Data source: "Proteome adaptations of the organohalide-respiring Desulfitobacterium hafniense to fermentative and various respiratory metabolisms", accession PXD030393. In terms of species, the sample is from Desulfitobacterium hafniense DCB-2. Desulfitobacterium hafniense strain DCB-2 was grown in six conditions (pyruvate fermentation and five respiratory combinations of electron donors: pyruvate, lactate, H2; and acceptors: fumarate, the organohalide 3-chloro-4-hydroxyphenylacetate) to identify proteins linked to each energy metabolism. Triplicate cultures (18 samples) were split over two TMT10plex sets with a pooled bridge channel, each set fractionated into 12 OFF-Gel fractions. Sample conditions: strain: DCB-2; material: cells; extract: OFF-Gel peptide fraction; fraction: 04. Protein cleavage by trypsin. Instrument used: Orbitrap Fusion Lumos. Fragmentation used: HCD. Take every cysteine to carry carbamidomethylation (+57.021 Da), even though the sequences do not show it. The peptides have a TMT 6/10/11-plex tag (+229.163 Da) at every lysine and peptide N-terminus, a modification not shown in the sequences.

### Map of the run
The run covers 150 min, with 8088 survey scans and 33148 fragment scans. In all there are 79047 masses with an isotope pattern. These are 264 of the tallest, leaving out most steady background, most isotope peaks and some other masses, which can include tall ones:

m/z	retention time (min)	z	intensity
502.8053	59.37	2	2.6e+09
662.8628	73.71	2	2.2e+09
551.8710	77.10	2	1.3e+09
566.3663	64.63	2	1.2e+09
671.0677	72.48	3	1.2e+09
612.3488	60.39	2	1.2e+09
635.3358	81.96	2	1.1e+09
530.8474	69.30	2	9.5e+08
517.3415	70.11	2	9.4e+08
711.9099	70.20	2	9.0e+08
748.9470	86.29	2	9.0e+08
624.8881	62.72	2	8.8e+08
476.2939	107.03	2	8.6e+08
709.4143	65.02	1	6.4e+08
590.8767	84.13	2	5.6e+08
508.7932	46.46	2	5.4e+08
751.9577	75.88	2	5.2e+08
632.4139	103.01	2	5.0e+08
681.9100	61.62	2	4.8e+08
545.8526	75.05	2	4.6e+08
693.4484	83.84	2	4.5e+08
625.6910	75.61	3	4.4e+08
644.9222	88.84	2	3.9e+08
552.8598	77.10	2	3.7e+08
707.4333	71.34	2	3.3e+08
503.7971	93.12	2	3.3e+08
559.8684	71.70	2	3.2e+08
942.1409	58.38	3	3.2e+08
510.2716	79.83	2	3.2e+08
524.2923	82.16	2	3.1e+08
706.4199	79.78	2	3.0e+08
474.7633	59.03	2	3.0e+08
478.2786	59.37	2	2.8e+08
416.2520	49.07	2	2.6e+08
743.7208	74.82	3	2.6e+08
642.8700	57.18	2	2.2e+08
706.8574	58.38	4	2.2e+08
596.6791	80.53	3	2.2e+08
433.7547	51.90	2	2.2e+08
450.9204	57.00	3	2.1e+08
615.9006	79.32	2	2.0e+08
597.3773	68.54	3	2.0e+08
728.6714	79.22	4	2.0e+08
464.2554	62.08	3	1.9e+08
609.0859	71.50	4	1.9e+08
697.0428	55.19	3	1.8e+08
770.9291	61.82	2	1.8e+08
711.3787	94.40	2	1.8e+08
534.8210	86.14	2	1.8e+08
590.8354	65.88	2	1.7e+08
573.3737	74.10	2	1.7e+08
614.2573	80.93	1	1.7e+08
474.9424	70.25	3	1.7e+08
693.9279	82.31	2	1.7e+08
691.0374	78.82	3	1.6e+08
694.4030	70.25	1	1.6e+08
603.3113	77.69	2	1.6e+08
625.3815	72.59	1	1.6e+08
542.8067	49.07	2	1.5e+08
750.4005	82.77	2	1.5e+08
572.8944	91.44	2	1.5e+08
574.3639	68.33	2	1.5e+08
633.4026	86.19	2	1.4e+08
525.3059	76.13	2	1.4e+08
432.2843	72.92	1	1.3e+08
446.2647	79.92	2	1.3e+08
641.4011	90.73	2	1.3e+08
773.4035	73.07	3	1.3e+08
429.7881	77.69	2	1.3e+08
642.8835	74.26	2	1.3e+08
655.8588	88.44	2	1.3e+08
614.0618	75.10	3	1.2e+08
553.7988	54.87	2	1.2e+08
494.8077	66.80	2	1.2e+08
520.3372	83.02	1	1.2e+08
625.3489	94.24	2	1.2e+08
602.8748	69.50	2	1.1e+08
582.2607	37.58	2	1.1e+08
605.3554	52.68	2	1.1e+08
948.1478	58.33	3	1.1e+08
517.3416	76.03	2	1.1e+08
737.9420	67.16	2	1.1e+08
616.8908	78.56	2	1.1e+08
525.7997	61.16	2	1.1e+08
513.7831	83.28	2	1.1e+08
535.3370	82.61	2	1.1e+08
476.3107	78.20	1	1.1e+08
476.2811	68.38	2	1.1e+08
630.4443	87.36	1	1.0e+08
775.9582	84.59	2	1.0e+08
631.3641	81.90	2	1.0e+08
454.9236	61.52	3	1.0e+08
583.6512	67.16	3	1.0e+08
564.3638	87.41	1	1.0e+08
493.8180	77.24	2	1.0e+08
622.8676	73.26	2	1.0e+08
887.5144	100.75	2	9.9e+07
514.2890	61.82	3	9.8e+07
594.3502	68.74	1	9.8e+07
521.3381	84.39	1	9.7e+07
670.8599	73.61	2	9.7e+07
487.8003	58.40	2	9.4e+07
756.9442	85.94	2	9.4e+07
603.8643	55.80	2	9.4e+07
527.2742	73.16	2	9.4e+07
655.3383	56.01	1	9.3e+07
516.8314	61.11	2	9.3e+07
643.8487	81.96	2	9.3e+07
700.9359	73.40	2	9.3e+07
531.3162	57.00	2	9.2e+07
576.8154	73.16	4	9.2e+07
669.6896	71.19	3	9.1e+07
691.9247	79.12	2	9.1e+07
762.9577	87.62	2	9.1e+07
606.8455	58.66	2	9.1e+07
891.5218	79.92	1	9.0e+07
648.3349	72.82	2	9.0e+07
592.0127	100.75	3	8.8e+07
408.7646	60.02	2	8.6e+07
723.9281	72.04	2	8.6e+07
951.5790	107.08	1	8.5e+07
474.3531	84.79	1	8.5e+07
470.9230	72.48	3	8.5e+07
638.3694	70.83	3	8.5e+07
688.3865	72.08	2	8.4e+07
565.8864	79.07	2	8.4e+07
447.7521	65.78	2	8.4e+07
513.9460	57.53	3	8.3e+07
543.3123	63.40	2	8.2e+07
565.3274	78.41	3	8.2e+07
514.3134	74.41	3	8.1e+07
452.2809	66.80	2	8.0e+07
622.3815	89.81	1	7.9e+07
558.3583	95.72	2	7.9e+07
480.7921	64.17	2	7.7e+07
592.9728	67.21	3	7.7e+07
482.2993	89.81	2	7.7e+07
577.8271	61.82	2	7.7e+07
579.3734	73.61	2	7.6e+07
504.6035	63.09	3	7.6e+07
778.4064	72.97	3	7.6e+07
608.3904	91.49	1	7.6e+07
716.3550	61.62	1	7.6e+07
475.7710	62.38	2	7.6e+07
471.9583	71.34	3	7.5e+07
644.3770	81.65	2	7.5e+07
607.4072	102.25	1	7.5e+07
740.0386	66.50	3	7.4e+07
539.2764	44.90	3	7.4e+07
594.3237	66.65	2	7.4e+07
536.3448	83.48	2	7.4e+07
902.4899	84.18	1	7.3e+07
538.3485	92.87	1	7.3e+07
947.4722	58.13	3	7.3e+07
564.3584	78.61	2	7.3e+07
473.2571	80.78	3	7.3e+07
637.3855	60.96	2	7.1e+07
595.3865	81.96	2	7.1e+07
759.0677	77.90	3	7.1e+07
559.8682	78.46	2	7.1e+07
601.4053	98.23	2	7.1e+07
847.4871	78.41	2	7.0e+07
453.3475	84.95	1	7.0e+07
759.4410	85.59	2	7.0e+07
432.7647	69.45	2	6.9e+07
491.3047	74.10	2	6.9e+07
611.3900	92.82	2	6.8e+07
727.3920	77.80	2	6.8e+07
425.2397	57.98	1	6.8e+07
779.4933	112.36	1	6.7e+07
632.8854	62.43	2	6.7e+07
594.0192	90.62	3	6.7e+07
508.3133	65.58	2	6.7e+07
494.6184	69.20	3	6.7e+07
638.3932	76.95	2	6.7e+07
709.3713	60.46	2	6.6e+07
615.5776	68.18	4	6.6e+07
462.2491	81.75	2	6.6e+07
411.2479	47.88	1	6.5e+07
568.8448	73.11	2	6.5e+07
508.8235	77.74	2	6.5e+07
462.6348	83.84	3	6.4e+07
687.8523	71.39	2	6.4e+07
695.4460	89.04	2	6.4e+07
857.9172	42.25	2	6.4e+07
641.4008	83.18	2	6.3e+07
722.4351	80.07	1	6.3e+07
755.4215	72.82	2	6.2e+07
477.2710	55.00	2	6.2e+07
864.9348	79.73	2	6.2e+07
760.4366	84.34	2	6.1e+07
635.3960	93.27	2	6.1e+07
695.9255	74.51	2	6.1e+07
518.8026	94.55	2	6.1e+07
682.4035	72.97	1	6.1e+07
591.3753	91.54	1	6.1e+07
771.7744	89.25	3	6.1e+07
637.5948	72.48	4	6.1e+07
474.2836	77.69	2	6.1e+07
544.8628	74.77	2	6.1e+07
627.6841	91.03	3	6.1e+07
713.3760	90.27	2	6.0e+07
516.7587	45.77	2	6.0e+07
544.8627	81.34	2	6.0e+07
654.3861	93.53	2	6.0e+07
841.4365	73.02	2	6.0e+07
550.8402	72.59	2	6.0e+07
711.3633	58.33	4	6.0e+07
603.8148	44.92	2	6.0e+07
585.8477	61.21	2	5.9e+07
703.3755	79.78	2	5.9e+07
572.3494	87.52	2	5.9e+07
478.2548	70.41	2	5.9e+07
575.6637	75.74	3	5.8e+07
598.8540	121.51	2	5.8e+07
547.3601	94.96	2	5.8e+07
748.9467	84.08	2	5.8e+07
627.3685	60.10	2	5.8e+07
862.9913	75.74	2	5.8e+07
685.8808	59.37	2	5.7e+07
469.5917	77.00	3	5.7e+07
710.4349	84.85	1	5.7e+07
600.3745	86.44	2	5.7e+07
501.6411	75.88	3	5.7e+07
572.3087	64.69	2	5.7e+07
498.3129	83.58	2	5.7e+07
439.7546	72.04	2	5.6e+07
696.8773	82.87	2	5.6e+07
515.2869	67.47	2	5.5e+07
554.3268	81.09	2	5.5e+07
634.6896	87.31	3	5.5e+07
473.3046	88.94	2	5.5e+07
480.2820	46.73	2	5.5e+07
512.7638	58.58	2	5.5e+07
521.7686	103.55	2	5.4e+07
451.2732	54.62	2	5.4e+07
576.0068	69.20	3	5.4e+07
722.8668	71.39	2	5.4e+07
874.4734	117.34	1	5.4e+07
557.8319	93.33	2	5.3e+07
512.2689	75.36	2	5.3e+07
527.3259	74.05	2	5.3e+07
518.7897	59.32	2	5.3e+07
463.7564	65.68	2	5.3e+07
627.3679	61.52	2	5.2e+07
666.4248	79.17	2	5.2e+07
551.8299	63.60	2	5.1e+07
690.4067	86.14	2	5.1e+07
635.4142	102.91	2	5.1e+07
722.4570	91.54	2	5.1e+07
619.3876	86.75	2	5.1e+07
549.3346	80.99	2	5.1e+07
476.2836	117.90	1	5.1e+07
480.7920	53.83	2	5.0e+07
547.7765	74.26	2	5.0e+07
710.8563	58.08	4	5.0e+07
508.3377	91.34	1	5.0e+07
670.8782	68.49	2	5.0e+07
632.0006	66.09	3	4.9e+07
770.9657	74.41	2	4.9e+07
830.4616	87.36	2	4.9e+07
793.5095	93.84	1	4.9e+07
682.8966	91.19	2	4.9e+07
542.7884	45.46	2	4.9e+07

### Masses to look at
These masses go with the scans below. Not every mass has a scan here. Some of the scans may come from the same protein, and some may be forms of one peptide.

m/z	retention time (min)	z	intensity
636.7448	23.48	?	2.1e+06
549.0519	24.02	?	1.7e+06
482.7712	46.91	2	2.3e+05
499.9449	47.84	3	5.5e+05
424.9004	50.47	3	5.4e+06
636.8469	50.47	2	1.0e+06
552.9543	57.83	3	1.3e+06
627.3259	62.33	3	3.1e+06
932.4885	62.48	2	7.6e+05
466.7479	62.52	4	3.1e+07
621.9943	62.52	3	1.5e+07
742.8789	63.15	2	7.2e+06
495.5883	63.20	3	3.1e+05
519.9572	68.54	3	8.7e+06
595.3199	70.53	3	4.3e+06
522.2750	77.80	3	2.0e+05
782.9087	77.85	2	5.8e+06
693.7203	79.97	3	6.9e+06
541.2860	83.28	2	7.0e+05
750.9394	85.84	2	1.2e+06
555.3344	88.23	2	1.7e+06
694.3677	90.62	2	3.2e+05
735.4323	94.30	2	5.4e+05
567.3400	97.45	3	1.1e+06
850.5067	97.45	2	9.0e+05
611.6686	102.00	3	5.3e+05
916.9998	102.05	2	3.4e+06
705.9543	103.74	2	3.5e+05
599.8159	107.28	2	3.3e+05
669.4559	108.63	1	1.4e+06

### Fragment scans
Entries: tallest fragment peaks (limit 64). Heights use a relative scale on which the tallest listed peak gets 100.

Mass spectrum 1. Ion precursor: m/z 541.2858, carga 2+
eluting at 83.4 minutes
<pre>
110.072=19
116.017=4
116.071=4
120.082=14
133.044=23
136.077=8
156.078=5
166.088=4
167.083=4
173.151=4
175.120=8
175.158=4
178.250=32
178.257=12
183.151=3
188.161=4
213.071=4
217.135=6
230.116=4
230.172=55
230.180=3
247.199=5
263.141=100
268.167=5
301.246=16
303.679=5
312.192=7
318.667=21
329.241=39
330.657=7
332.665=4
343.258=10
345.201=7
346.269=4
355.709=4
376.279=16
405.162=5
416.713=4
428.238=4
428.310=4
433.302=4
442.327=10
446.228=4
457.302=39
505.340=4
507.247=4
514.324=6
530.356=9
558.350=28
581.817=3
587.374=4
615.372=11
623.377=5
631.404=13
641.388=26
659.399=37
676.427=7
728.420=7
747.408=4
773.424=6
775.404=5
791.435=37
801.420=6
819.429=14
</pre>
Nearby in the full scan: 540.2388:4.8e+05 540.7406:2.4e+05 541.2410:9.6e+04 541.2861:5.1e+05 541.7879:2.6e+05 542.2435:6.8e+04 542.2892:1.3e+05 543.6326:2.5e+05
Assigned peaks: 166.088 [y1]; 263.141 [y2]; 329.241 [b1]; 457.302 [b2]; 558.350 [b3]; 659.399 [b4]; 819.429 [b5]; 405.162 [y3-H2O]; 641.388 [b4-H2O]; 801.420 [b5-H2O]; 301.246 [a1]; 530.356 [a3]; 631.404 [a4]; 791.435 [a5]; 230.116 [int. QT]; 120.082 [F immonium]; 133.044 [C(cam) immonium]; 230.172 [tag ion]
Potential peptides: {"VQTTCPF": 0.99}
From: Formate dehydrogenase, alpha subunit (Dhaf_1398, B8FNS9)

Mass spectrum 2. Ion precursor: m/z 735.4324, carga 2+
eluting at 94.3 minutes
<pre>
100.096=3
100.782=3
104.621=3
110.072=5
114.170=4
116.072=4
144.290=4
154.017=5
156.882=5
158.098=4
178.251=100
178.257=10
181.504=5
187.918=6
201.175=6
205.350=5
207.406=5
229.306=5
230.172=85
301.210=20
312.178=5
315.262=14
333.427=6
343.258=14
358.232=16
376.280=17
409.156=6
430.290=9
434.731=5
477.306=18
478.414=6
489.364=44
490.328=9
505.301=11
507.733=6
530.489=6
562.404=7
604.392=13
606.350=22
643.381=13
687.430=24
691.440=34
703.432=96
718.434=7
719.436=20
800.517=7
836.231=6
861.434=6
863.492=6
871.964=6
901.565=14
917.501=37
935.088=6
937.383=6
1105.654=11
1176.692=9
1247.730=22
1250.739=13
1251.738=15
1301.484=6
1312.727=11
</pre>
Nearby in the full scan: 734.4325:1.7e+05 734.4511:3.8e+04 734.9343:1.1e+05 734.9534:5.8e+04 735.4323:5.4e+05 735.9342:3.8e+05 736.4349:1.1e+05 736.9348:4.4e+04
Assigned peaks: 376.280 [y1]; 489.364 [y2]; 604.392 [y3]; 301.210 [b1]; 358.232 [b2]; 505.301 [b3]; 606.350 [b4]; 719.436 [b5]; 687.430 [y4-CH4SO]; 800.517 [y5-CH4SO]; 901.565 [y6-CH4SO]; 1105.654 [y8-CH4SO]; 917.501 [b7-CH4SO]; 477.306 [a3]; 691.440 [a5]; 703.432 [p-CH4SO²⁺]; 230.172 [tag ion]
Potential peptides: {"AGFTIM(+15.99)DLK": 0.98}
From: RNA binding S1 domain protein (Dhaf_1388, B8G2C6)

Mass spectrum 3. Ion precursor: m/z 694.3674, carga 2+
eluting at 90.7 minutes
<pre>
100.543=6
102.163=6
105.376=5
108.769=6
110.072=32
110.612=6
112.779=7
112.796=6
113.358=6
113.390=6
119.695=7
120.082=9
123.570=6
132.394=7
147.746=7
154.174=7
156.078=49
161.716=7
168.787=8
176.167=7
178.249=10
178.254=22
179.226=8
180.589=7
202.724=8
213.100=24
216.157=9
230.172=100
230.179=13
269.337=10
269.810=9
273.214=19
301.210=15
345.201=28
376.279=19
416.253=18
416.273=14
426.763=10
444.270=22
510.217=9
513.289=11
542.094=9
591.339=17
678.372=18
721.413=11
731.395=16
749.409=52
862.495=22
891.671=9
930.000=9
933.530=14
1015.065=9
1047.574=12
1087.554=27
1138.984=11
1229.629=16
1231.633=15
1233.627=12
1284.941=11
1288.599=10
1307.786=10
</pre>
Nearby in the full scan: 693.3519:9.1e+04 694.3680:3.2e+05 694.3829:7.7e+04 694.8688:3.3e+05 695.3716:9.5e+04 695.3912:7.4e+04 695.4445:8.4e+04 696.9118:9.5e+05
Assigned peaks: 156.078 [y1]; 213.100 [y2]; 345.201 [b1]; 444.270 [b2]; 591.339 [b3]; 678.372 [b4]; 749.409 [b5]; 862.495 [b6]; 933.530 [b7]; 1047.574 [b8]; 731.395 [b5-H2O]; 416.273 [a2]; 721.413 [a5]; 110.072 [H immonium]; 120.082 [F immonium]; 230.172 [tag ion]
Potential peptides: {"DVFSALANQGH": 0.99}
From: Anaerobic ribonucleoside-triphosphate reductase (Dhaf_0351, B8G1P5)

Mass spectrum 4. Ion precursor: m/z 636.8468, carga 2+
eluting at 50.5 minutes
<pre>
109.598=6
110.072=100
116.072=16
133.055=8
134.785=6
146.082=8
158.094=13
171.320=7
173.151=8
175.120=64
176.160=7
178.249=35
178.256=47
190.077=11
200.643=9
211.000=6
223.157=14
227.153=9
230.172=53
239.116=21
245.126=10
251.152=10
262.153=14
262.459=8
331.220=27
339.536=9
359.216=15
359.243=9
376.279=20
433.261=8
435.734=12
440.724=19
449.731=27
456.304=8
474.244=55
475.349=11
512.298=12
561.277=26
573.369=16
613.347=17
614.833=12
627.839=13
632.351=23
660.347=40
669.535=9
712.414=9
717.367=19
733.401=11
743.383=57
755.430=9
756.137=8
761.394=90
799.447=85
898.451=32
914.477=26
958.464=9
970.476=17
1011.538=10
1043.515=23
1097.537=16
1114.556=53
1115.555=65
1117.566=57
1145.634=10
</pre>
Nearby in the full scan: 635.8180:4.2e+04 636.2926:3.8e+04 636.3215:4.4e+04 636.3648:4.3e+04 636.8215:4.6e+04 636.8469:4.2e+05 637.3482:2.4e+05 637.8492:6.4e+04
Assigned peaks: 175.120 [y1]; 262.153 [y2]; 512.298 [y4]; 613.347 [y5]; 712.414 [y6]; 799.447 [y7]; 914.477 [y8]; 359.216 [b1]; 474.244 [b2]; 561.277 [b3]; 660.347 [b4]; 761.394 [b5]; 898.451 [b6]; 449.731 [b6²⁺]; 1011.538 [b7]; 158.094 [y1-NH3]; 245.126 [y2-NH3]; 743.383 [b5-H2O]; 440.724 [b6-H2O²⁺]; 331.220 [a1]; 632.351 [a4]; 733.401 [a5]; 627.839 [p-H2O²⁺]; 223.157 [int. HI-CO]; 239.116 [int. TH]; 251.152 [int. HI]; 110.072 [H immonium]; 230.172 [tag ion]
Potential peptides: {"EDSVTHISR": 0.99}
From: Putative signal transduction protein with CBS and DRTGG domains (Dhaf_2409, B8FTK3)

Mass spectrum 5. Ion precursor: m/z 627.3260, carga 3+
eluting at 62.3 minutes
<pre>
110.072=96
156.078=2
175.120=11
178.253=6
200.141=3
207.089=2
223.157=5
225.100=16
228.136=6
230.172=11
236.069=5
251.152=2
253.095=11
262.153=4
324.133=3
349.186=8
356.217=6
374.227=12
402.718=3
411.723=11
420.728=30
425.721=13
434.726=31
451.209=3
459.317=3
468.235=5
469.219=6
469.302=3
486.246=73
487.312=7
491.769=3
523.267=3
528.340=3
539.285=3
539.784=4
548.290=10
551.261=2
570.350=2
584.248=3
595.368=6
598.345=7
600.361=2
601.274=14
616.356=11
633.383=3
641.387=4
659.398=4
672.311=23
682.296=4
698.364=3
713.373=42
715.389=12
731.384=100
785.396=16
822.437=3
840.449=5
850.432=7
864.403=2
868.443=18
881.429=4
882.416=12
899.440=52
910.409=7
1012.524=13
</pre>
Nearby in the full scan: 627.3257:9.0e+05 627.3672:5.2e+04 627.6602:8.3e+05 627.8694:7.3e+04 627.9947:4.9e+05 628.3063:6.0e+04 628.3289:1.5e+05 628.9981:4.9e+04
Assigned peaks: -
Potential peptides: no peptide assigned

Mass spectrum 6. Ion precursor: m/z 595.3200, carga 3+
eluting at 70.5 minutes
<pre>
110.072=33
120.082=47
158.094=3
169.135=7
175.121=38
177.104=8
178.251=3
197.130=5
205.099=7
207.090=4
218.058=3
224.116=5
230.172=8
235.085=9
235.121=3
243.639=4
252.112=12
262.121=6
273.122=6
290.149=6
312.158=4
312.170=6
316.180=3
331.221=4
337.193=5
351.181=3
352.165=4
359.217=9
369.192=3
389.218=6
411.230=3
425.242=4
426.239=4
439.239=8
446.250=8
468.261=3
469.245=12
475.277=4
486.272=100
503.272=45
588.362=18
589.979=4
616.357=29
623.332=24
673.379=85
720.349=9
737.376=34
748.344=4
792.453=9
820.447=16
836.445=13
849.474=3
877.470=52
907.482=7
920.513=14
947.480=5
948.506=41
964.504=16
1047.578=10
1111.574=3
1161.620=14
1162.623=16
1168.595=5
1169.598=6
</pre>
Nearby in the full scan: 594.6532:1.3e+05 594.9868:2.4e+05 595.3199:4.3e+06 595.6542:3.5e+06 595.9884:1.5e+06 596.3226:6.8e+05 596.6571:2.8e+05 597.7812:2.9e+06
Assigned peaks: 175.121 [y1]; 290.149 [y2]; 389.218 [y3]; 486.272 [y4]; 243.639 [y4²⁺]; 623.332 [y5]; 312.170 [y5²⁺]; 737.376 [y6]; 369.192 [y6²⁺]; 836.445 [y7]; 907.482 [y8]; 964.504 [y9]; 1111.574 [y10]; 1168.595 [y11]; 359.217 [b1]; 446.250 [b2]; 503.272 [b3]; 616.357 [b4]; 673.379 [b5]; 820.447 [b6]; 877.470 [b7]; 948.506 [b8]; 1047.578 [b9]; 1161.620 [b10]; 158.094 [y1-NH3]; 273.122 [y2-NH3]; 468.261 [y4-H2O]; 469.245 [y4-NH3]; 720.349 [y6-NH3]; 947.480 [y9-NH3]; 331.221 [a1]; 475.277 [a3]; 588.362 [a4]; 792.453 [a6]; 849.474 [a7]; 920.513 [a8]; 169.135 [int. PV-CO]; 177.104 [int. GF-CO]; 197.130 [int. PV]; 205.099 [int. GF]; 224.116 [int. NH-CO]; 235.121 [int. HP]; 252.112 [int. NH]; 262.121 [int. GFG]; 312.158 [int. PVD]; 351.181 [int. VNH]; 110.072 [H immonium]; 120.082 [F immonium]; 230.172 [tag ion]; 1162.623 [b10+i]; 1169.598 [y11+i]
Potential peptides: {"ESGIGFGAVNHPVDR": 0.99}
From: Anaerobic ribonucleoside-triphosphate reductase (Dhaf_0351, B8G1P5)

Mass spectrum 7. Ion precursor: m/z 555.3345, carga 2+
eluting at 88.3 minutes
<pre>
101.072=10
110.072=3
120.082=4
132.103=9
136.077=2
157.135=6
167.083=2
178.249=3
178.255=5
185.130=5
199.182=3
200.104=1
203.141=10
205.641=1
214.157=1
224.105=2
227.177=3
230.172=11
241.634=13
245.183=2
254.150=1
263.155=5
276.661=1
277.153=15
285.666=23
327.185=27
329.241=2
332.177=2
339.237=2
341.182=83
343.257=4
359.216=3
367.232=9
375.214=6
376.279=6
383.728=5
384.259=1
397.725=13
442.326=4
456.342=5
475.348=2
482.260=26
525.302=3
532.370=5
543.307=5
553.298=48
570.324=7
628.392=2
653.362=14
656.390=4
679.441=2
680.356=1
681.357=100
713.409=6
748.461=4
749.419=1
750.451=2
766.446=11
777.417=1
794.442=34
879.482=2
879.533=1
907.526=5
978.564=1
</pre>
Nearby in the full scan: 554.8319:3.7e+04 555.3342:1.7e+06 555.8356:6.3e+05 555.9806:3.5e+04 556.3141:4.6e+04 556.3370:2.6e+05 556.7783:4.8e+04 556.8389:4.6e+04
Assigned peaks: 132.103 [y1]; 203.141 [y2]; 367.232 [b1]; 482.260 [b2]; 553.298 [b3]; 681.357 [b4]; 341.182 [b4²⁺]; 794.442 [b5]; 397.725 [b5²⁺]; 907.526 [b6]; 978.564 [b7]; 185.130 [y2-H2O]; 332.177 [b4-H2O²⁺]; 777.417 [b5-NH3]; 339.237 [a1]; 525.302 [a3]; 653.362 [a4]; 766.446 [a5]; 879.533 [a6]; 199.182 [int. LL-CO]; 200.104 [int. AQ]; 227.177 [int. LL]; 101.072 [Q immonium]; 110.072 [H immonium]; 230.172 [tag ion]
Potential peptides: {"HDAQLLAL": 0.99}
From: Putative signal transduction protein with CBS and DRTGG domains (Dhaf_2409, B8FTK3)

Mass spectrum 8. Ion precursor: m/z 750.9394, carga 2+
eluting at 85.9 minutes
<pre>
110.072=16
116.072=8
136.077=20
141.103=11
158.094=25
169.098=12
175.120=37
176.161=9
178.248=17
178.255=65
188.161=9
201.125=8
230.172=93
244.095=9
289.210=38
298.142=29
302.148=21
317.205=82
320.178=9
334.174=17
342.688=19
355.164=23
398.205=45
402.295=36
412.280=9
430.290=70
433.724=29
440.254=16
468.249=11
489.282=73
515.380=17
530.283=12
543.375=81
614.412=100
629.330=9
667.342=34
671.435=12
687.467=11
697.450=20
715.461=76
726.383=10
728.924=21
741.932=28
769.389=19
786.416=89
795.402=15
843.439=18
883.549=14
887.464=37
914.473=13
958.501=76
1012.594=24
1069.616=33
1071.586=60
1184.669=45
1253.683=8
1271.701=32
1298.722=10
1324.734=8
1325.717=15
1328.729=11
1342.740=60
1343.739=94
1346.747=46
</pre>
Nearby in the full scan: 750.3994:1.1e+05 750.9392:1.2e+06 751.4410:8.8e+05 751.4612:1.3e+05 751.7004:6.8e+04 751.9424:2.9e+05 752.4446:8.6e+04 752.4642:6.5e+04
Assigned peaks: 175.120 [y1]; 489.282 [y5]; 786.416 [y8]; 887.464 [y9]; 958.501 [y10]; 1071.586 [y11]; 1184.669 [y12]; 317.205 [b1]; 430.290 [b2]; 543.375 [b3]; 614.412 [b4]; 715.461 [b5]; 883.549 [b7]; 1012.594 [b8]; 1069.616 [b9]; 158.094 [y1-NH3]; 302.148 [y3-NH3]; 769.389 [y8-NH3]; 412.280 [b2-H2O]; 697.450 [b5-H2O]; 289.210 [a1]; 402.295 [a2]; 515.380 [a3]; 687.467 [a5]; 741.932 [p-H2O²⁺]; 141.103 [int. PA-CO]; 169.098 [int. PA]; 201.125 [int. LS]; 298.142 [int. PAE]; 355.164 [int. PAEG]; 468.249 [int. PAEGL]; 230.172 [tag ion]
Potential peptides: {"SLLATPAEGLSGR": 0.99}
From: Anaerobic ribonucleoside-triphosphate reductase (Dhaf_0351, B8G1P5)

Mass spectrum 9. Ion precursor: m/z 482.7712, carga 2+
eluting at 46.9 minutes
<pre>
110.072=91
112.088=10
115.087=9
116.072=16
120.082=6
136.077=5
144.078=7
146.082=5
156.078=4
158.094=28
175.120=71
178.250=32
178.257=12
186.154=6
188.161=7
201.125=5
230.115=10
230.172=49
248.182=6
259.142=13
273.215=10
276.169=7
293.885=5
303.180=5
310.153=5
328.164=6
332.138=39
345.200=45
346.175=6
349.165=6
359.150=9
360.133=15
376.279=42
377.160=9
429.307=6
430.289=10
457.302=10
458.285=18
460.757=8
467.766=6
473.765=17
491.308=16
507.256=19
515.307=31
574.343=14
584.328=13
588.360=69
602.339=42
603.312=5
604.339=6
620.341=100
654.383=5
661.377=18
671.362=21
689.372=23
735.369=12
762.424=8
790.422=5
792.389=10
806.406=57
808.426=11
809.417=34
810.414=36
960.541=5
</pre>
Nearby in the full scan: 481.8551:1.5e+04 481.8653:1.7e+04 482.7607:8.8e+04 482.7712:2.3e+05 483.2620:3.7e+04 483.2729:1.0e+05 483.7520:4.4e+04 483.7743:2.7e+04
Assigned peaks: 175.120 [y1]; 276.169 [y2]; 507.256 [y5]; 620.341 [y6]; 345.200 [b1]; 458.285 [b2]; 515.307 [b3]; 602.339 [b4]; 689.372 [b5]; 790.422 [b6]; 158.094 [y1-NH3]; 259.142 [y2-NH3]; 346.175 [y3-NH3]; 603.312 [y6-NH3]; 584.328 [b4-H2O]; 671.362 [b5-H2O]; 430.289 [a2]; 574.343 [a4]; 661.377 [a5]; 762.424 [a6]; 473.765 [p-H2O²⁺]; 112.088 [R-NH3 immonium]; 230.172 [tag ion]
Potential peptides: {"DLGSSTR": 0.99}
From: NADH:flavin oxidoreductase/NADH oxidase (Dhaf_4536, B8FWN9)

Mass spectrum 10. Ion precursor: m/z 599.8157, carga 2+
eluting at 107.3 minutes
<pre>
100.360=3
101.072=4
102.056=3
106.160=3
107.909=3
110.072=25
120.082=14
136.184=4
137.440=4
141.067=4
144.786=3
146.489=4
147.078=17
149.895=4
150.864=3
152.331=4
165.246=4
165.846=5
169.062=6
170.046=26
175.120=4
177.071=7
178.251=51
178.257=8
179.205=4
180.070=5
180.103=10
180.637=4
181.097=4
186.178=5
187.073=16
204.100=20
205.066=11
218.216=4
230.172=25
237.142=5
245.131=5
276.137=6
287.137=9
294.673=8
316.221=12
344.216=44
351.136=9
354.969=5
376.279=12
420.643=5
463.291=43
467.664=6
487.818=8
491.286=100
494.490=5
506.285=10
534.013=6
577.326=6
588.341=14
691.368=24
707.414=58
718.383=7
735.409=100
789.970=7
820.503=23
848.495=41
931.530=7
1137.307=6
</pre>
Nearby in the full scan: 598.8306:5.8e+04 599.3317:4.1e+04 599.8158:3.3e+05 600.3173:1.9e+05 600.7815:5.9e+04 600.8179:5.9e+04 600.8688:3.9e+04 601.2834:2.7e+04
Assigned peaks: 147.078 [y1]; 204.100 [y2]; 351.136 [y3]; 344.216 [b1]; 491.286 [b2]; 588.341 [b3]; 735.409 [b4]; 848.495 [b5]; 187.073 [y2-NH3]; 287.137 [y3-CH4SO]; 718.383 [b4-NH3]; 931.530 [b6-CH4SO]; 316.221 [a1]; 463.291 [a2]; 707.414 [a4]; 820.503 [a5]; 177.071 [int. M(+15.99)G-CO]; 205.066 [int. M(+15.99)G]; 245.131 [int. FP]; 101.072 [Q immonium]; 120.082 [F immonium]; 230.172 [tag ion]
Potential peptides: {"NFPFLM(+15.99)GQ": 0.99}
From: Anaerobic ribonucleoside-triphosphate reductase (Dhaf_0351, B8G1P5)

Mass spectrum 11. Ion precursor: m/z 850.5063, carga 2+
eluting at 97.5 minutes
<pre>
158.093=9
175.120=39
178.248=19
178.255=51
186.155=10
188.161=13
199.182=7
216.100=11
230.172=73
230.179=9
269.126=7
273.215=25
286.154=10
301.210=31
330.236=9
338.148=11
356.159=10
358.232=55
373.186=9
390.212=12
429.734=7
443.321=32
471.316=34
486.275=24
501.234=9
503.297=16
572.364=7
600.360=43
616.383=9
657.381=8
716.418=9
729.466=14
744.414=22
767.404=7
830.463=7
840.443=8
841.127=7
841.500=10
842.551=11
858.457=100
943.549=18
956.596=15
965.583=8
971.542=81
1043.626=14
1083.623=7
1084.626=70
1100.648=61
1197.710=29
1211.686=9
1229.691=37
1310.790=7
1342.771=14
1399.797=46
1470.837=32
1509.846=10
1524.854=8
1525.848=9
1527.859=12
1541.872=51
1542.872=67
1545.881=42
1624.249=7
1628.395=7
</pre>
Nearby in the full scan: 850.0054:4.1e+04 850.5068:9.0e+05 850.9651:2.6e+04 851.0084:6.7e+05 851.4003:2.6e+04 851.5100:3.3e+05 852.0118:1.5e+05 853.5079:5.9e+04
Assigned peaks: 175.120 [y1]; 390.212 [y3]; 503.297 [y4]; 616.383 [y5]; 729.466 [y6]; 842.551 [y7]; 956.596 [y8]; 1043.626 [y9]; 1100.648 [y10]; 1229.691 [y11]; 1342.771 [y12]; 1399.797 [y13]; 301.210 [b1]; 358.232 [b2]; 471.316 [b3]; 600.360 [b4]; 657.381 [b5]; 744.414 [b6]; 858.457 [b7]; 971.542 [b8]; 1084.626 [b9]; 1197.710 [b10]; 1310.790 [b11]; 158.093 [y1-NH3]; 286.154 [y2-NH3]; 373.186 [y3-NH3]; 486.275 [y4-NH3]; 1083.623 [y10-NH3]; 1211.686 [y11-H2O]; 840.443 [b7-H2O]; 273.215 [a1]; 330.236 [a2]; 443.321 [a3]; 572.364 [a4]; 716.418 [a6]; 830.463 [a7]; 943.549 [a8]; 841.500 [p-H2O²⁺]; 216.100 [int. SQ]; 230.172 [tag ion]
Potential peptides: {"AGIEGSNLLILSQR": 0.99}
From: CheC, inhibitor of MCP methylation / FliN fusion protein (Dhaf_4142, B8FTQ8)

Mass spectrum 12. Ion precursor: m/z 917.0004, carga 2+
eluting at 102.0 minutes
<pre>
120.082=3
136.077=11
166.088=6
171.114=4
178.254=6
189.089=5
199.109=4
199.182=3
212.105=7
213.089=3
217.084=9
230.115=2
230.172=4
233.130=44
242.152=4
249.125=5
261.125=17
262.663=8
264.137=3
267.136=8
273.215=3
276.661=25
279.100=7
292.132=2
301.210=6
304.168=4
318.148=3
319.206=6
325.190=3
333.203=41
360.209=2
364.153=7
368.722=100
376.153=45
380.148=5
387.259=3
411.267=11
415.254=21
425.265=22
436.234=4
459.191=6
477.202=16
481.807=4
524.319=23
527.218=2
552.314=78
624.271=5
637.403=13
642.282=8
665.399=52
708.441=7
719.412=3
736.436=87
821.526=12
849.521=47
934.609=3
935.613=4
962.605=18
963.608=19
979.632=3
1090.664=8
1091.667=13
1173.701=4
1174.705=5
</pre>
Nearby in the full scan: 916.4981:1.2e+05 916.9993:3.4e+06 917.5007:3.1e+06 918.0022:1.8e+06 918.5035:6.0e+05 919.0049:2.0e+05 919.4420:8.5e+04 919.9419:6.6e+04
Assigned peaks: 166.088 [y1]; 267.136 [y2]; 642.282 [y5]; 301.210 [b1]; 415.254 [b2]; 552.314 [b3]; 665.399 [b4]; 736.436 [b5]; 849.521 [b6]; 962.605 [b7]; 481.807 [b7²⁺]; 1090.664 [b8]; 249.125 [y2-H2O]; 364.153 [y3-H2O]; 527.218 [y4-H2O]; 624.271 [y5-H2O]; 719.412 [b5-NH3]; 1173.701 [b9-H2O]; 273.215 [a1]; 387.259 [a2]; 524.319 [a3]; 637.403 [a4]; 708.441 [a5]; 821.526 [a6]; 934.609 [a7]; 171.114 [int. TP-CO]; 189.089 [int. DT-CO]; 199.109 [int. TP]; 212.105 [int. QT-H2O]; 217.084 [int. DT]; 230.115 [int. QT]; 233.130 [int. PY-CO]; 242.152 [int. IQ]; 261.125 [int. PY]; 279.100 [int. YD]; 376.153 [int. PYD]; 380.148 [int. YDT]; 436.234 [int. NHLA]; 477.202 [int. TPYD]; 120.082 [F immonium]; 136.077 [Y immonium]; 230.172 [tag ion]; 963.608 [b7+i]; 1174.705 [b9-H2O+i]
Potential peptides: {"ANHLAIIQTPYDTF": 0.99}
From: Putative signal transduction protein with CBS and DRTGG domains (Dhaf_2409, B8FTK3)

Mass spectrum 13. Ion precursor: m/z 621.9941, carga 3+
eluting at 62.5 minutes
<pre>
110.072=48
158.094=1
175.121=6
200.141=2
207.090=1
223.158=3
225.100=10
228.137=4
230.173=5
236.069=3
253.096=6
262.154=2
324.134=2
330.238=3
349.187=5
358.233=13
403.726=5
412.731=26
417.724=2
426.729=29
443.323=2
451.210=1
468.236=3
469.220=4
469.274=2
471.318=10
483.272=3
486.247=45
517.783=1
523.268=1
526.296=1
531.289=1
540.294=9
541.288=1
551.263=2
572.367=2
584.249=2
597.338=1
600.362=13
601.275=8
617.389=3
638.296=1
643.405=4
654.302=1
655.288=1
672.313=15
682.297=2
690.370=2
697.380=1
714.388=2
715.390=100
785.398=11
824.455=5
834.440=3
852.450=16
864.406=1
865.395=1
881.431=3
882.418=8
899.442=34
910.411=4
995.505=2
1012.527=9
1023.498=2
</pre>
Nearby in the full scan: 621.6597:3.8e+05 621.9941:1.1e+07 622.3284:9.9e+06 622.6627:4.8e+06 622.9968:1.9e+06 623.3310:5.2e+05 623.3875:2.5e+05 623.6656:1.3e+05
Assigned peaks: 175.121 [y1]; 262.154 [y2]; 349.187 [y3]; 486.247 [y4]; 601.275 [y5]; 672.313 [y6]; 785.398 [y7]; 899.442 [y8]; 1012.527 [y9]; 358.233 [b1]; 471.318 [b2]; 600.362 [b3]; 715.390 [b4]; 852.450 [b5]; 426.729 [b5²⁺]; 483.272 [b6²⁺]; 540.294 [b7²⁺]; 158.094 [y1-NH3]; 468.236 [y4-H2O]; 469.220 [y4-NH3]; 584.249 [y5-NH3]; 654.302 [y6-H2O]; 655.288 [y6-NH3]; 881.431 [y8-H2O]; 882.418 [y8-NH3]; 995.505 [y9-NH3]; 697.380 [b4-H2O]; 834.440 [b5-H2O]; 417.724 [b5-H2O²⁺]; 531.289 [b7-H2O²⁺]; 330.238 [a1]; 443.323 [a2]; 572.367 [a3]; 824.455 [a5]; 200.141 [int. IN-CO]; 207.090 [int. HS-H2O]; 225.100 [int. HS]; 228.137 [int. IN]; 253.096 [int. DH]; 324.134 [int. ADH]; 110.072 [H immonium]; 230.173 [tag ion]
Potential peptides: {"QIEDHINLADHSSR": 0.99}
From: Methyl-accepting chemotaxis sensory transducer (Dhaf_4362, B8FVG5)

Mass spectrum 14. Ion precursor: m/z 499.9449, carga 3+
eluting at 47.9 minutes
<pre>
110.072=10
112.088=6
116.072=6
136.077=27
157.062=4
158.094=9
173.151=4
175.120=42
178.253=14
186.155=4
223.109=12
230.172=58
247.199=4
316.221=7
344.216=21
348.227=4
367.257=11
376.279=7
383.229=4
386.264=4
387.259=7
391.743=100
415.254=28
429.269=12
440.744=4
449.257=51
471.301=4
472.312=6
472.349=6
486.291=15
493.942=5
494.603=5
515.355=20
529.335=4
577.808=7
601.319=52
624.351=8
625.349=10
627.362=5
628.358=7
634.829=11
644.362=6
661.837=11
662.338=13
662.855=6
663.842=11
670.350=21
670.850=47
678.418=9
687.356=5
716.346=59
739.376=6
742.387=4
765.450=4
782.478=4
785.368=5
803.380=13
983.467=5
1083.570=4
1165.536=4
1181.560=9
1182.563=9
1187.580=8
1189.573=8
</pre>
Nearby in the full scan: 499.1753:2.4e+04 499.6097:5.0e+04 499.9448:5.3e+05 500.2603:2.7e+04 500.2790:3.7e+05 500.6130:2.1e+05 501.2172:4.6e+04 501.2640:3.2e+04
Assigned peaks: 175.120 [y1]; 348.227 [y3²⁺]; 782.478 [y4]; 391.743 [y4²⁺]; 449.257 [y5²⁺]; 1083.570 [y7]; 577.808 [y8²⁺]; 344.216 [b1]; 415.254 [b2]; 486.291 [b3]; 601.319 [b4]; 716.346 [b5]; 803.380 [b6]; 158.094 [y1-NH3]; 515.355 [y2-NH3]; 678.418 [y3-NH3]; 765.450 [y4-NH3]; 383.229 [y4-NH3²⁺]; 440.744 [y5-NH3²⁺]; 785.368 [b6-H2O]; 316.221 [a1]; 387.259 [a2]; 493.942 [p-H2O³⁺]; 112.088 [R-NH3 immonium]; 136.077 [Y immonium]; 230.172 [tag ion]
Potential peptides: {"NAADDSYKR": 0.99}
From: RNA binding S1 domain protein (Dhaf_1388, B8G2C6)

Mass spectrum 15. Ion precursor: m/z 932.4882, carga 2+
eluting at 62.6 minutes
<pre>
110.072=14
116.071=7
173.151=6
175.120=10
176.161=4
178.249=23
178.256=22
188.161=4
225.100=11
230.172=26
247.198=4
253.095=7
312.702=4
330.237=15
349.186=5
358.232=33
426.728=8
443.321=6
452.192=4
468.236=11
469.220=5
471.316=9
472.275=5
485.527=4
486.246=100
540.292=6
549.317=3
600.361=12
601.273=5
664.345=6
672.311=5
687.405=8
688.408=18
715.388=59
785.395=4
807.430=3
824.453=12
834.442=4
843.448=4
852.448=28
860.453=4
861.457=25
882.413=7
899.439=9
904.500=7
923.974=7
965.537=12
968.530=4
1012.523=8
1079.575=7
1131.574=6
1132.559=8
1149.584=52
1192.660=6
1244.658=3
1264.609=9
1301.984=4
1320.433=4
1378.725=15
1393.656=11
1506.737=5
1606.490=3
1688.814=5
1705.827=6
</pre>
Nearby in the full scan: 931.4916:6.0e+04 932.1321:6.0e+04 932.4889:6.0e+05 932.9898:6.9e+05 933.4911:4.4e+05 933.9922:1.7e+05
The same neutral mass as scan 13, in a different charge state and at about the same time. Recurring here: that scan's y1, y3, y4, y5, y6, y7, y8 and y9.
Assigned peaks: 175.120 [y1]; 349.186 [y3]; 486.246 [y4]; 601.273 [y5]; 672.311 [y6]; 785.395 [y7]; 899.439 [y8]; 1012.523 [y9]; 1149.584 [y10]; 1264.609 [y11]; 1393.656 [y12]; 1506.737 [y13]; 358.232 [b1]; 471.316 [b2]; 600.361 [b3]; 715.388 [b4]; 852.448 [b5]; 965.537 [b6]; 1079.575 [b7]; 540.292 [b7²⁺]; 1192.660 [b8]; 1378.725 [b10]; 468.236 [y4-H2O]; 469.220 [y4-NH3]; 882.413 [y8-NH3]; 1131.574 [y10-H2O]; 1132.559 [y10-NH3]; 834.442 [b5-H2O]; 330.237 [a1]; 443.321 [a2]; 824.453 [a5]; 923.974 [p-NH3²⁺]; 225.100 [int. HS]; 253.095 [int. DH]; 110.072 [H immonium]; 230.172 [tag ion]
Potential peptides: {"QIEDHINLADHSSR": 0.99}
From: Methyl-accepting chemotaxis sensory transducer (Dhaf_4362, B8FVG5)

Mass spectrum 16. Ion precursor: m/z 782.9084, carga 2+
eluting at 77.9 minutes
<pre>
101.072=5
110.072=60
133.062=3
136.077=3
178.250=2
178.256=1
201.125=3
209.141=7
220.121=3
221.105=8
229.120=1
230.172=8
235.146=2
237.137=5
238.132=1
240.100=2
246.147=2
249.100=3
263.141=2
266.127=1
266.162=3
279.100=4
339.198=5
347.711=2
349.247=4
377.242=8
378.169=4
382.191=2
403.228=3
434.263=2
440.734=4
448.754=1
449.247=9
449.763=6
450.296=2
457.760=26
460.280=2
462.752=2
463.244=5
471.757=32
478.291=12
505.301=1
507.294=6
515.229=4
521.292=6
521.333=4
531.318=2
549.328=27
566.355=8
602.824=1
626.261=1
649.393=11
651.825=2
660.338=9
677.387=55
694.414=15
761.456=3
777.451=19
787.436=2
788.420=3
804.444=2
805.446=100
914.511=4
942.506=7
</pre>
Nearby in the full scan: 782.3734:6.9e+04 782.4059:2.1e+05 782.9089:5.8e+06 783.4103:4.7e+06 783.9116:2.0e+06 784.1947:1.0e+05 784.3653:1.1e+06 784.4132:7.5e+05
Assigned peaks: 133.062 [y1]; 246.147 [y2]; 377.242 [b1]; 478.291 [b2]; 549.328 [b3]; 677.387 [b4]; 805.446 [b5]; 942.506 [b6]; 471.757 [b6²⁺]; 521.292 [b7²⁺]; 602.824 [b8²⁺]; 660.338 [b9²⁺]; 229.120 [y2-NH3]; 460.280 [b2-H2O]; 531.318 [b3-H2O]; 787.436 [b5-H2O]; 788.420 [b5-NH3]; 462.752 [b6-H2O²⁺]; 463.244 [b6-NH3²⁺]; 651.825 [b9-NH3²⁺]; 349.247 [a1]; 450.296 [a2]; 521.333 [a3]; 649.393 [a4]; 777.451 [a5]; 914.511 [a6]; 209.141 [int. HV-CO]; 235.146 [int. VY-CO]; 237.137 [int. HV]; 238.132 [int. QH-CO]; 263.141 [int. VY]; 266.127 [int. QH]; 279.100 [int. YD]; 378.169 [int. VYD]; 515.229 [int. HVYD]; 101.072 [Q immonium]; 110.072 [H immonium]; 136.077 [Y immonium]; 230.172 [tag ion]
Potential peptides: {"FTAQQHVYDIN": 0.99}
From: [methyl-Co(III) glycine betaine-specific corrinoid protein]--tetrahydrofolate methyltransferase (mtgA, Q24SP6)

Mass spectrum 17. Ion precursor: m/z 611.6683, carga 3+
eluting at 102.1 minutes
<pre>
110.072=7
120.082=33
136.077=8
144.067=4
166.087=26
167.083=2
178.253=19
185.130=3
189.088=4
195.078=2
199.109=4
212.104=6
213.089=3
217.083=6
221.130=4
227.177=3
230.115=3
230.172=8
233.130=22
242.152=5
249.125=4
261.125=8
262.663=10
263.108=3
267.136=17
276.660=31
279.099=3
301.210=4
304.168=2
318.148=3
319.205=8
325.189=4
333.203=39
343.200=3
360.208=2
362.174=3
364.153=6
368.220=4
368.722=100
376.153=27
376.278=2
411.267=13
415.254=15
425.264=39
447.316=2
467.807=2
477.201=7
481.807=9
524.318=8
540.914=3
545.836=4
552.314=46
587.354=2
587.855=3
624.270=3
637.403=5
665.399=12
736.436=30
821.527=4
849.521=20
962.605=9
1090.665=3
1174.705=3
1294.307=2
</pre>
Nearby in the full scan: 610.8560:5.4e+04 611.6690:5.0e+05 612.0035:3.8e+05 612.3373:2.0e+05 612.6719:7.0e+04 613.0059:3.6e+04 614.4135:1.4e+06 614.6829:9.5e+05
The same neutral mass as scan 12, at another charge and at about the same time. Shared peaks include scan 12's b4, b5, b6, b7, b7²⁺, b8, y1 and y2.
Assigned peaks: 166.087 [y1]; 267.136 [y2]; 301.210 [b1]; 415.254 [b2]; 552.314 [b3]; 276.660 [b3²⁺]; 665.399 [b4]; 333.203 [b4²⁺]; 736.436 [b5]; 368.722 [b5²⁺]; 849.521 [b6]; 425.264 [b6²⁺]; 962.605 [b7]; 481.807 [b7²⁺]; 1090.665 [b8]; 545.836 [b8²⁺]; 249.125 [y2-H2O]; 364.153 [y3-H2O]; 624.270 [y5-H2O]; 360.208 [b5-NH3²⁺]; 587.354 [b9-H2O²⁺]; 524.318 [a3]; 637.403 [a4]; 821.527 [a6]; 185.130 [int. LA]; 189.088 [int. DT-CO]; 199.109 [int. TP]; 212.104 [int. QT-H2O]; 217.083 [int. DT]; 227.177 [int. II]; 230.115 [int. QT]; 233.130 [int. PY-CO]; 242.152 [int. IQ]; 261.125 [int. PY]; 279.099 [int. YD]; 325.189 [int. IQT-H2O]; 343.200 [int. IQT]; 362.174 [int. TPY]; 376.153 [int. PYD]; 477.201 [int. TPYD]; 110.072 [H immonium]; 120.082 [F immonium]; 136.077 [Y immonium]; 230.172 [tag ion]; 587.855 [b9-H2O²⁺+i]
Potential peptides: {"ANHLAIIQTPYDTF": 0.99}
From: Putative signal transduction protein with CBS and DRTGG domains (Dhaf_2409, B8FTK3)

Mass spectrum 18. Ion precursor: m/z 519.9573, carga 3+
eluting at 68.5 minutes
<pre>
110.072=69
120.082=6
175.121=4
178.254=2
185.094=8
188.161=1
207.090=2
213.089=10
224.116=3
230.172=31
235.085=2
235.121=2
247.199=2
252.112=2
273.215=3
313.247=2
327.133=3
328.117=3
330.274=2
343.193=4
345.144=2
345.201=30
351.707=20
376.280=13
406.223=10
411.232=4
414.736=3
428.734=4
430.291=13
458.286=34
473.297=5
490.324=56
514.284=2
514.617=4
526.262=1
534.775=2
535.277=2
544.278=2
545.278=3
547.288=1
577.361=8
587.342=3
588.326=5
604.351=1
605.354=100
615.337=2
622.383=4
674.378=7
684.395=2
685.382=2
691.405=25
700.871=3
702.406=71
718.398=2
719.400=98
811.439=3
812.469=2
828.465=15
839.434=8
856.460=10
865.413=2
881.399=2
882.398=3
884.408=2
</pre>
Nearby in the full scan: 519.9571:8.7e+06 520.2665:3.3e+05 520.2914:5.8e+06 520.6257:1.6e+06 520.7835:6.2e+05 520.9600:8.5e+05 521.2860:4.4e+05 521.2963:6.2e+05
Assigned peaks: 376.280 [y1]; 490.324 [y2]; 702.406 [y4]; 351.707 [y4²⁺]; 345.201 [b1]; 458.286 [b2]; 605.354 [b3]; 719.400 [b4]; 856.460 [b5]; 428.734 [b5²⁺]; 534.775 [b7²⁺]; 473.297 [y2-NH3]; 588.326 [y3-NH3]; 684.395 [y4-H2O]; 685.382 [y4-NH3]; 343.193 [y4-NH3²⁺]; 411.232 [y5-H2O²⁺]; 587.342 [b3-H2O]; 839.434 [b5-NH3]; 526.262 [b7-NH3²⁺]; 430.291 [a2]; 577.361 [a3]; 691.405 [a4]; 828.465 [a5]; 514.284 [p-NH3³⁺]; 185.094 [int. PD-CO]; 213.089 [int. PD]; 224.116 [int. NH-CO]; 235.121 [int. HP]; 252.112 [int. NH]; 327.133 [int. PDN]; 110.072 [H immonium]; 120.082 [F immonium]; 230.172 [tag ion]; 535.277 [b7²⁺+i]
Potential peptides: {"DIFNHPDNK": 0.99}
From: Uncharacterized protein (Dhaf_4181, B8FTU7)

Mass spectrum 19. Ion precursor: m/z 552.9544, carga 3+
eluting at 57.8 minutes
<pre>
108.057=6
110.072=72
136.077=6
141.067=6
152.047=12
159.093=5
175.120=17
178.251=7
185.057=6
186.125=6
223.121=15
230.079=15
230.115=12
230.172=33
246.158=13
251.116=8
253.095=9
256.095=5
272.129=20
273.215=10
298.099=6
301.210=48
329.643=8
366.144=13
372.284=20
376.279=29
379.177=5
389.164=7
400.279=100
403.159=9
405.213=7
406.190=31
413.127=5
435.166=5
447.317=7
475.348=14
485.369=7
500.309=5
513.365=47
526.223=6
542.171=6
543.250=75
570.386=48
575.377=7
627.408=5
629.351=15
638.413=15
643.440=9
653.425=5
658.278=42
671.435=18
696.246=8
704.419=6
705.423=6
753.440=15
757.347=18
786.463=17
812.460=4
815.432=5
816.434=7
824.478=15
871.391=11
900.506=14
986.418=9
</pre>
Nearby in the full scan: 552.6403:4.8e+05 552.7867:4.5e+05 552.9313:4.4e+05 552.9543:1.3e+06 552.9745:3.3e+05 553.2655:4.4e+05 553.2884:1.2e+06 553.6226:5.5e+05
Assigned peaks: 175.120 [y1]; 246.158 [y2]; 406.190 [y3]; 543.250 [y4]; 272.129 [y4²⁺]; 658.278 [y5]; 329.643 [y5²⁺]; 757.347 [y6]; 379.177 [y6²⁺]; 871.391 [y7]; 986.418 [y8]; 301.210 [b1]; 400.279 [b2]; 513.365 [b3]; 570.386 [b4]; 671.435 [b5]; 786.463 [b6]; 900.506 [b7]; 389.164 [y3-NH3]; 526.223 [y4-NH3]; 653.425 [b5-H2O]; 273.215 [a1]; 372.284 [a2]; 485.369 [a3]; 643.440 [a5]; 230.079 [int. N(+0.98)N]; 253.095 [int. DH]; 298.099 [int. HC]; 413.127 [int. DHC]; 110.072 [H immonium]; 230.172 [tag ion]
Potential peptides: {"AVIGTN(+0.98)NVDHCAR": 0.95}
From: Formate dehydrogenase, alpha subunit (Dhaf_1398, B8FNS9)

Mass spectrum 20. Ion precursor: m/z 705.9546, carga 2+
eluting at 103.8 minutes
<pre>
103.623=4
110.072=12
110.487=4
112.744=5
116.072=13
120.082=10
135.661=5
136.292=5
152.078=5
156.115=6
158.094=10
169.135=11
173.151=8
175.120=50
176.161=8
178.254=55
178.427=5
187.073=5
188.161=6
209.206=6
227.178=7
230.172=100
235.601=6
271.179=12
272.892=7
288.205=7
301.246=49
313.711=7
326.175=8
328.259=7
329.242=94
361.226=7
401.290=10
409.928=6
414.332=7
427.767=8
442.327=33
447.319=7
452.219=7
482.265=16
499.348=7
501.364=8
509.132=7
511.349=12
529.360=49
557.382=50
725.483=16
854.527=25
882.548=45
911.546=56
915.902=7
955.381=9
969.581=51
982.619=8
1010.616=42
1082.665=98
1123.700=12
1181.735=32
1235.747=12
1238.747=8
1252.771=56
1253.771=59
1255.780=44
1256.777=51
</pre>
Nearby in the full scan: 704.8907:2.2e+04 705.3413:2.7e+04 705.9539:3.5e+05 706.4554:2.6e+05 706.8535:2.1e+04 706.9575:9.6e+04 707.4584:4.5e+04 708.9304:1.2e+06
Assigned peaks: 175.120 [y1]; 288.205 [y2]; 401.290 [y3]; 557.382 [y5]; 882.548 [y8]; 969.581 [y9]; 1082.665 [y10]; 329.242 [b1]; 442.327 [b2]; 529.360 [b3]; 725.483 [b5]; 854.527 [b6]; 911.546 [b7]; 1010.616 [b8]; 1123.700 [b9]; 158.094 [y1-NH3]; 271.179 [y2-NH3]; 511.349 [b3-H2O]; 301.246 [a1]; 414.332 [a2]; 501.364 [a3]; 982.619 [a8]; 187.073 [int. EG]; 227.178 [int. IL]; 326.175 [int. PVE]; 482.265 [int. PVEGV]; 230.172 [tag ion]
Potential peptides: {"VLSPVEGVILR": 0.99}
From: Cell shape-determining protein MreC (Dhaf_4350, B8FVF3)

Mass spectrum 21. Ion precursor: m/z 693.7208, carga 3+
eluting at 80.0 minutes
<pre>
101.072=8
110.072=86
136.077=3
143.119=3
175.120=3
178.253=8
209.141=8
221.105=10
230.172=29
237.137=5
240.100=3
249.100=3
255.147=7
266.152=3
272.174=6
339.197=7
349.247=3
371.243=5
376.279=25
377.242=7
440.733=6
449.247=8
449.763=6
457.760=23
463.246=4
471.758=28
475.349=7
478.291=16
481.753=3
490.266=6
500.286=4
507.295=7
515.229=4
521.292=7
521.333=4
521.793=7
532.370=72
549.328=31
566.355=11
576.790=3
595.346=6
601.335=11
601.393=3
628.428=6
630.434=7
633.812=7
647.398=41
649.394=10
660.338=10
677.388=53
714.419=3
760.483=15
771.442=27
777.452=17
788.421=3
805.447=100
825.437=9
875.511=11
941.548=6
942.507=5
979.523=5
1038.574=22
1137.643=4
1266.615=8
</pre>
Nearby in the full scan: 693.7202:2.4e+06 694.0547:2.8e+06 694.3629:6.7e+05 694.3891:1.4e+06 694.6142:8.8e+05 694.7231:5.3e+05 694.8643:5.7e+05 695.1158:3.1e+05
Compared with scan 16, this peptide measures about 514.34 Da heavier. The peaks in common include scan 16's b2, b3, b4, b5, b6, b6²⁺, b7²⁺ and b9²⁺. Moved by the same mass: scan 16's y1 to 647.398 (y4 here), y2 to 760.483 (y5 here).
Assigned peaks: 376.279 [y1]; 475.349 [y2]; 532.370 [y3]; 647.398 [y4]; 760.483 [y5]; 875.511 [y6]; 1038.574 [y7]; 1137.643 [y8]; 377.242 [b1]; 478.291 [b2]; 549.328 [b3]; 677.388 [b4]; 805.447 [b5]; 942.507 [b6]; 471.758 [b6²⁺]; 521.292 [b7²⁺]; 660.338 [b9²⁺]; 788.421 [b5-NH3]; 463.246 [b6-NH3²⁺]; 349.247 [a1]; 521.333 [a3]; 649.394 [a4]; 777.452 [a5]; 209.141 [int. HV-CO]; 237.137 [int. HV]; 515.229 [int. HVYD]; 101.072 [Q immonium]; 110.072 [H immonium]; 136.077 [Y immonium]; 230.172 [tag ion]; 521.793 [b7²⁺+i]
Potential peptides: {"FTAQQHVYDIN(+0.98)GVK": 0.99}
From: [methyl-Co(III) glycine betaine-specific corrinoid protein]--tetrahydrofolate methyltransferase (mtgA, Q24SP6)

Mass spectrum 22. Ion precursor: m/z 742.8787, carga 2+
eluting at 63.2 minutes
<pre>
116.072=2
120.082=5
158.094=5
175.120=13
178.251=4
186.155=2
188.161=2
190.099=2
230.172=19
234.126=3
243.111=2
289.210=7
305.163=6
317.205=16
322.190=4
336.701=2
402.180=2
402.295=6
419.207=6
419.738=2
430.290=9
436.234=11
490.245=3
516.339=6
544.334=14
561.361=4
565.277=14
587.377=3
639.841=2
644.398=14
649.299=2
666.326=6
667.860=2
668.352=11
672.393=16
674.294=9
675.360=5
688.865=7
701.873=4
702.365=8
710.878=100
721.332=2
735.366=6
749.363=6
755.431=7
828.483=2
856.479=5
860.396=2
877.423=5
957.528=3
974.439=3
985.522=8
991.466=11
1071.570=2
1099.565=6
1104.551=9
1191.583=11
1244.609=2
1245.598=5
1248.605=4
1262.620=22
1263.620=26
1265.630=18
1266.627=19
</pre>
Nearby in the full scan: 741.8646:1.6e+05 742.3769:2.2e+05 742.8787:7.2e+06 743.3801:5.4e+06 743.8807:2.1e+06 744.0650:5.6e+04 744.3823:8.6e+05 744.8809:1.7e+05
Assigned peaks: 175.120 [y1]; 322.190 [y2]; 436.234 [y3]; 565.277 [y4]; 666.326 [y5]; 317.205 [b1]; 430.290 [b2]; 544.334 [b3]; 672.393 [b4]; 158.094 [y1-NH3]; 305.163 [y2-NH3]; 419.207 [y3-NH3]; 649.299 [y5-NH3]; 749.363 [y6-CH4SO]; 877.423 [y7-CH4SO]; 991.466 [y8-CH4SO]; 1104.551 [y9-CH4SO]; 755.431 [b5-CH4SO]; 856.479 [b6-CH4SO]; 985.522 [b7-CH4SO]; 1099.565 [b8-CH4SO]; 289.210 [a1]; 402.295 [a2]; 516.339 [a3]; 644.398 [a4]; 710.878 [p-CH4SO²⁺]; 120.082 [F immonium]; 230.172 [tag ion]
Potential peptides: {"SLNQM(+15.99)TENFR": 0.99}
From: Methyl-accepting chemotaxis sensory transducer (Dhaf_4362, B8FVG5)

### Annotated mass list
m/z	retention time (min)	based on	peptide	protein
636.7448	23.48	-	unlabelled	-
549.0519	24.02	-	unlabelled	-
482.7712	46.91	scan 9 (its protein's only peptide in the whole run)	DLGSSTR	NADH:flavin oxidoreductase/NADH oxidase (B8FWN9) (rests on one peptide)
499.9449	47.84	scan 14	NAADDSYKR	RNA binding S1 domain protein (B8G2C6)
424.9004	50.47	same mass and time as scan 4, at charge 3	EDSVTHISR	Putative signal transduction protein with CBS and DRTGG domains (B8FTK3)
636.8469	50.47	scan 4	EDSVTHISR	Putative signal transduction protein with CBS and DRTGG domains (B8FTK3)
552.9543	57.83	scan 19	AVIGTN(+0.98)NVDHCAR	Formate dehydrogenase, alpha subunit (B8FNS9)
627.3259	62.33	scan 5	unlabelled	-
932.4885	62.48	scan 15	QIEDHINLADHSSR	Methyl-accepting chemotaxis sensory transducer (B8FVG5)
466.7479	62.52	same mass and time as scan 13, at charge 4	QIEDHINLADHSSR	Methyl-accepting chemotaxis sensory transducer (B8FVG5)
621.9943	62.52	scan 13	QIEDHINLADHSSR	Methyl-accepting chemotaxis sensory transducer (B8FVG5)
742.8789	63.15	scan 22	SLNQM(+15.99)TENFR	Methyl-accepting chemotaxis sensory transducer (B8FVG5)
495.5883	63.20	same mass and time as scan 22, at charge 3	SLNQM(+15.99)TENFR	Methyl-accepting chemotaxis sensory transducer (B8FVG5)
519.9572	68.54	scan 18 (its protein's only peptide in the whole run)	DIFNHPDNK	Uncharacterized protein (B8FTU7) (rests on one peptide)
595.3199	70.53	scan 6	ESGIGFGAVNHPVDR	Anaerobic ribonucleoside-triphosphate reductase (B8G1P5)
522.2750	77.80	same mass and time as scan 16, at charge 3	FTAQQHVYDIN	mtgA
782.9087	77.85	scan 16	FTAQQHVYDIN	mtgA
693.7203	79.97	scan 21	FTAQQHVYDIN(+0.98)GVK	mtgA
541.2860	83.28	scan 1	VQTTCPF	Formate dehydrogenase, alpha subunit (B8FNS9)
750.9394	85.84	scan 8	SLLATPAEGLSGR	Anaerobic ribonucleoside-triphosphate reductase (B8G1P5)
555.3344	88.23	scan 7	HDAQLLAL	Putative signal transduction protein with CBS and DRTGG domains (B8FTK3)
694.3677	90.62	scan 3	DVFSALANQGH	Anaerobic ribonucleoside-triphosphate reductase (B8G1P5)
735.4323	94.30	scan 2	AGFTIM(+15.99)DLK	RNA binding S1 domain protein (B8G2C6)
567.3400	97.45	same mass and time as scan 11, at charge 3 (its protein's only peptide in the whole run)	AGIEGSNLLILSQR	CheC, inhibitor of MCP methylation / FliN fusion protein (B8FTQ8) (rests on one peptide)
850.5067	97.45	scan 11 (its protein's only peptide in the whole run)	AGIEGSNLLILSQR	CheC, inhibitor of MCP methylation / FliN fusion protein (B8FTQ8) (rests on one peptide)
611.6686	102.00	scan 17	ANHLAIIQTPYDTF	Putative signal transduction protein with CBS and DRTGG domains (B8FTK3)
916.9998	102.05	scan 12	ANHLAIIQTPYDTF	Putative signal transduction protein with CBS and DRTGG domains (B8FTK3)
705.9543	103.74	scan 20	VLSPVEGVILR	Cell shape-determining protein MreC (B8FVF3)
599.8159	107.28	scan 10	NFPFLM(+15.99)GQ	Anaerobic ribonucleoside-triphosphate reductase (B8G1P5)
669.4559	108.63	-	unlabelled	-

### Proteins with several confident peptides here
- Scans 1 and 19: 2 peptides of Formate dehydrogenase, alpha subunit (Dhaf_1398, B8FNS9). These scans cover residues 223-229 and 339-351 of its 893 residues.
- Scans 2 and 14: 2 peptides of RNA binding S1 domain protein (Dhaf_1388, B8G2C6). These scans cover residues 262-270 and 569-577 of its 721 residues.
- Scans 3, 6, 8 and 10: 4 peptides of Anaerobic ribonucleoside-triphosphate reductase (Dhaf_0351, B8G1P5). These scans cover residues 274-284, 530-537, 613-625 and 704-718 of its 789 residues.
- Scans 4, 7, 12 and 17: 3 peptides of Putative signal transduction protein with CBS and DRTGG domains (Dhaf_2409, B8FTK3). These scans cover residues 126-133, 157-170 and 265-273 of its 437 residues.
- Scans 13, 15 and 22: 2 peptides of Methyl-accepting chemotaxis sensory transducer (Dhaf_4362, B8FVG5). These scans cover residues 126-135 and 203-216 of its 445 residues.
- Scans 16 and 21: 2 peptides of [methyl-Co(III) glycine betaine-specific corrinoid protein]--tetrahydrofolate methyltransferase (mtgA, Q24SP6). These scans cover residues 4-17 of its 306 residues.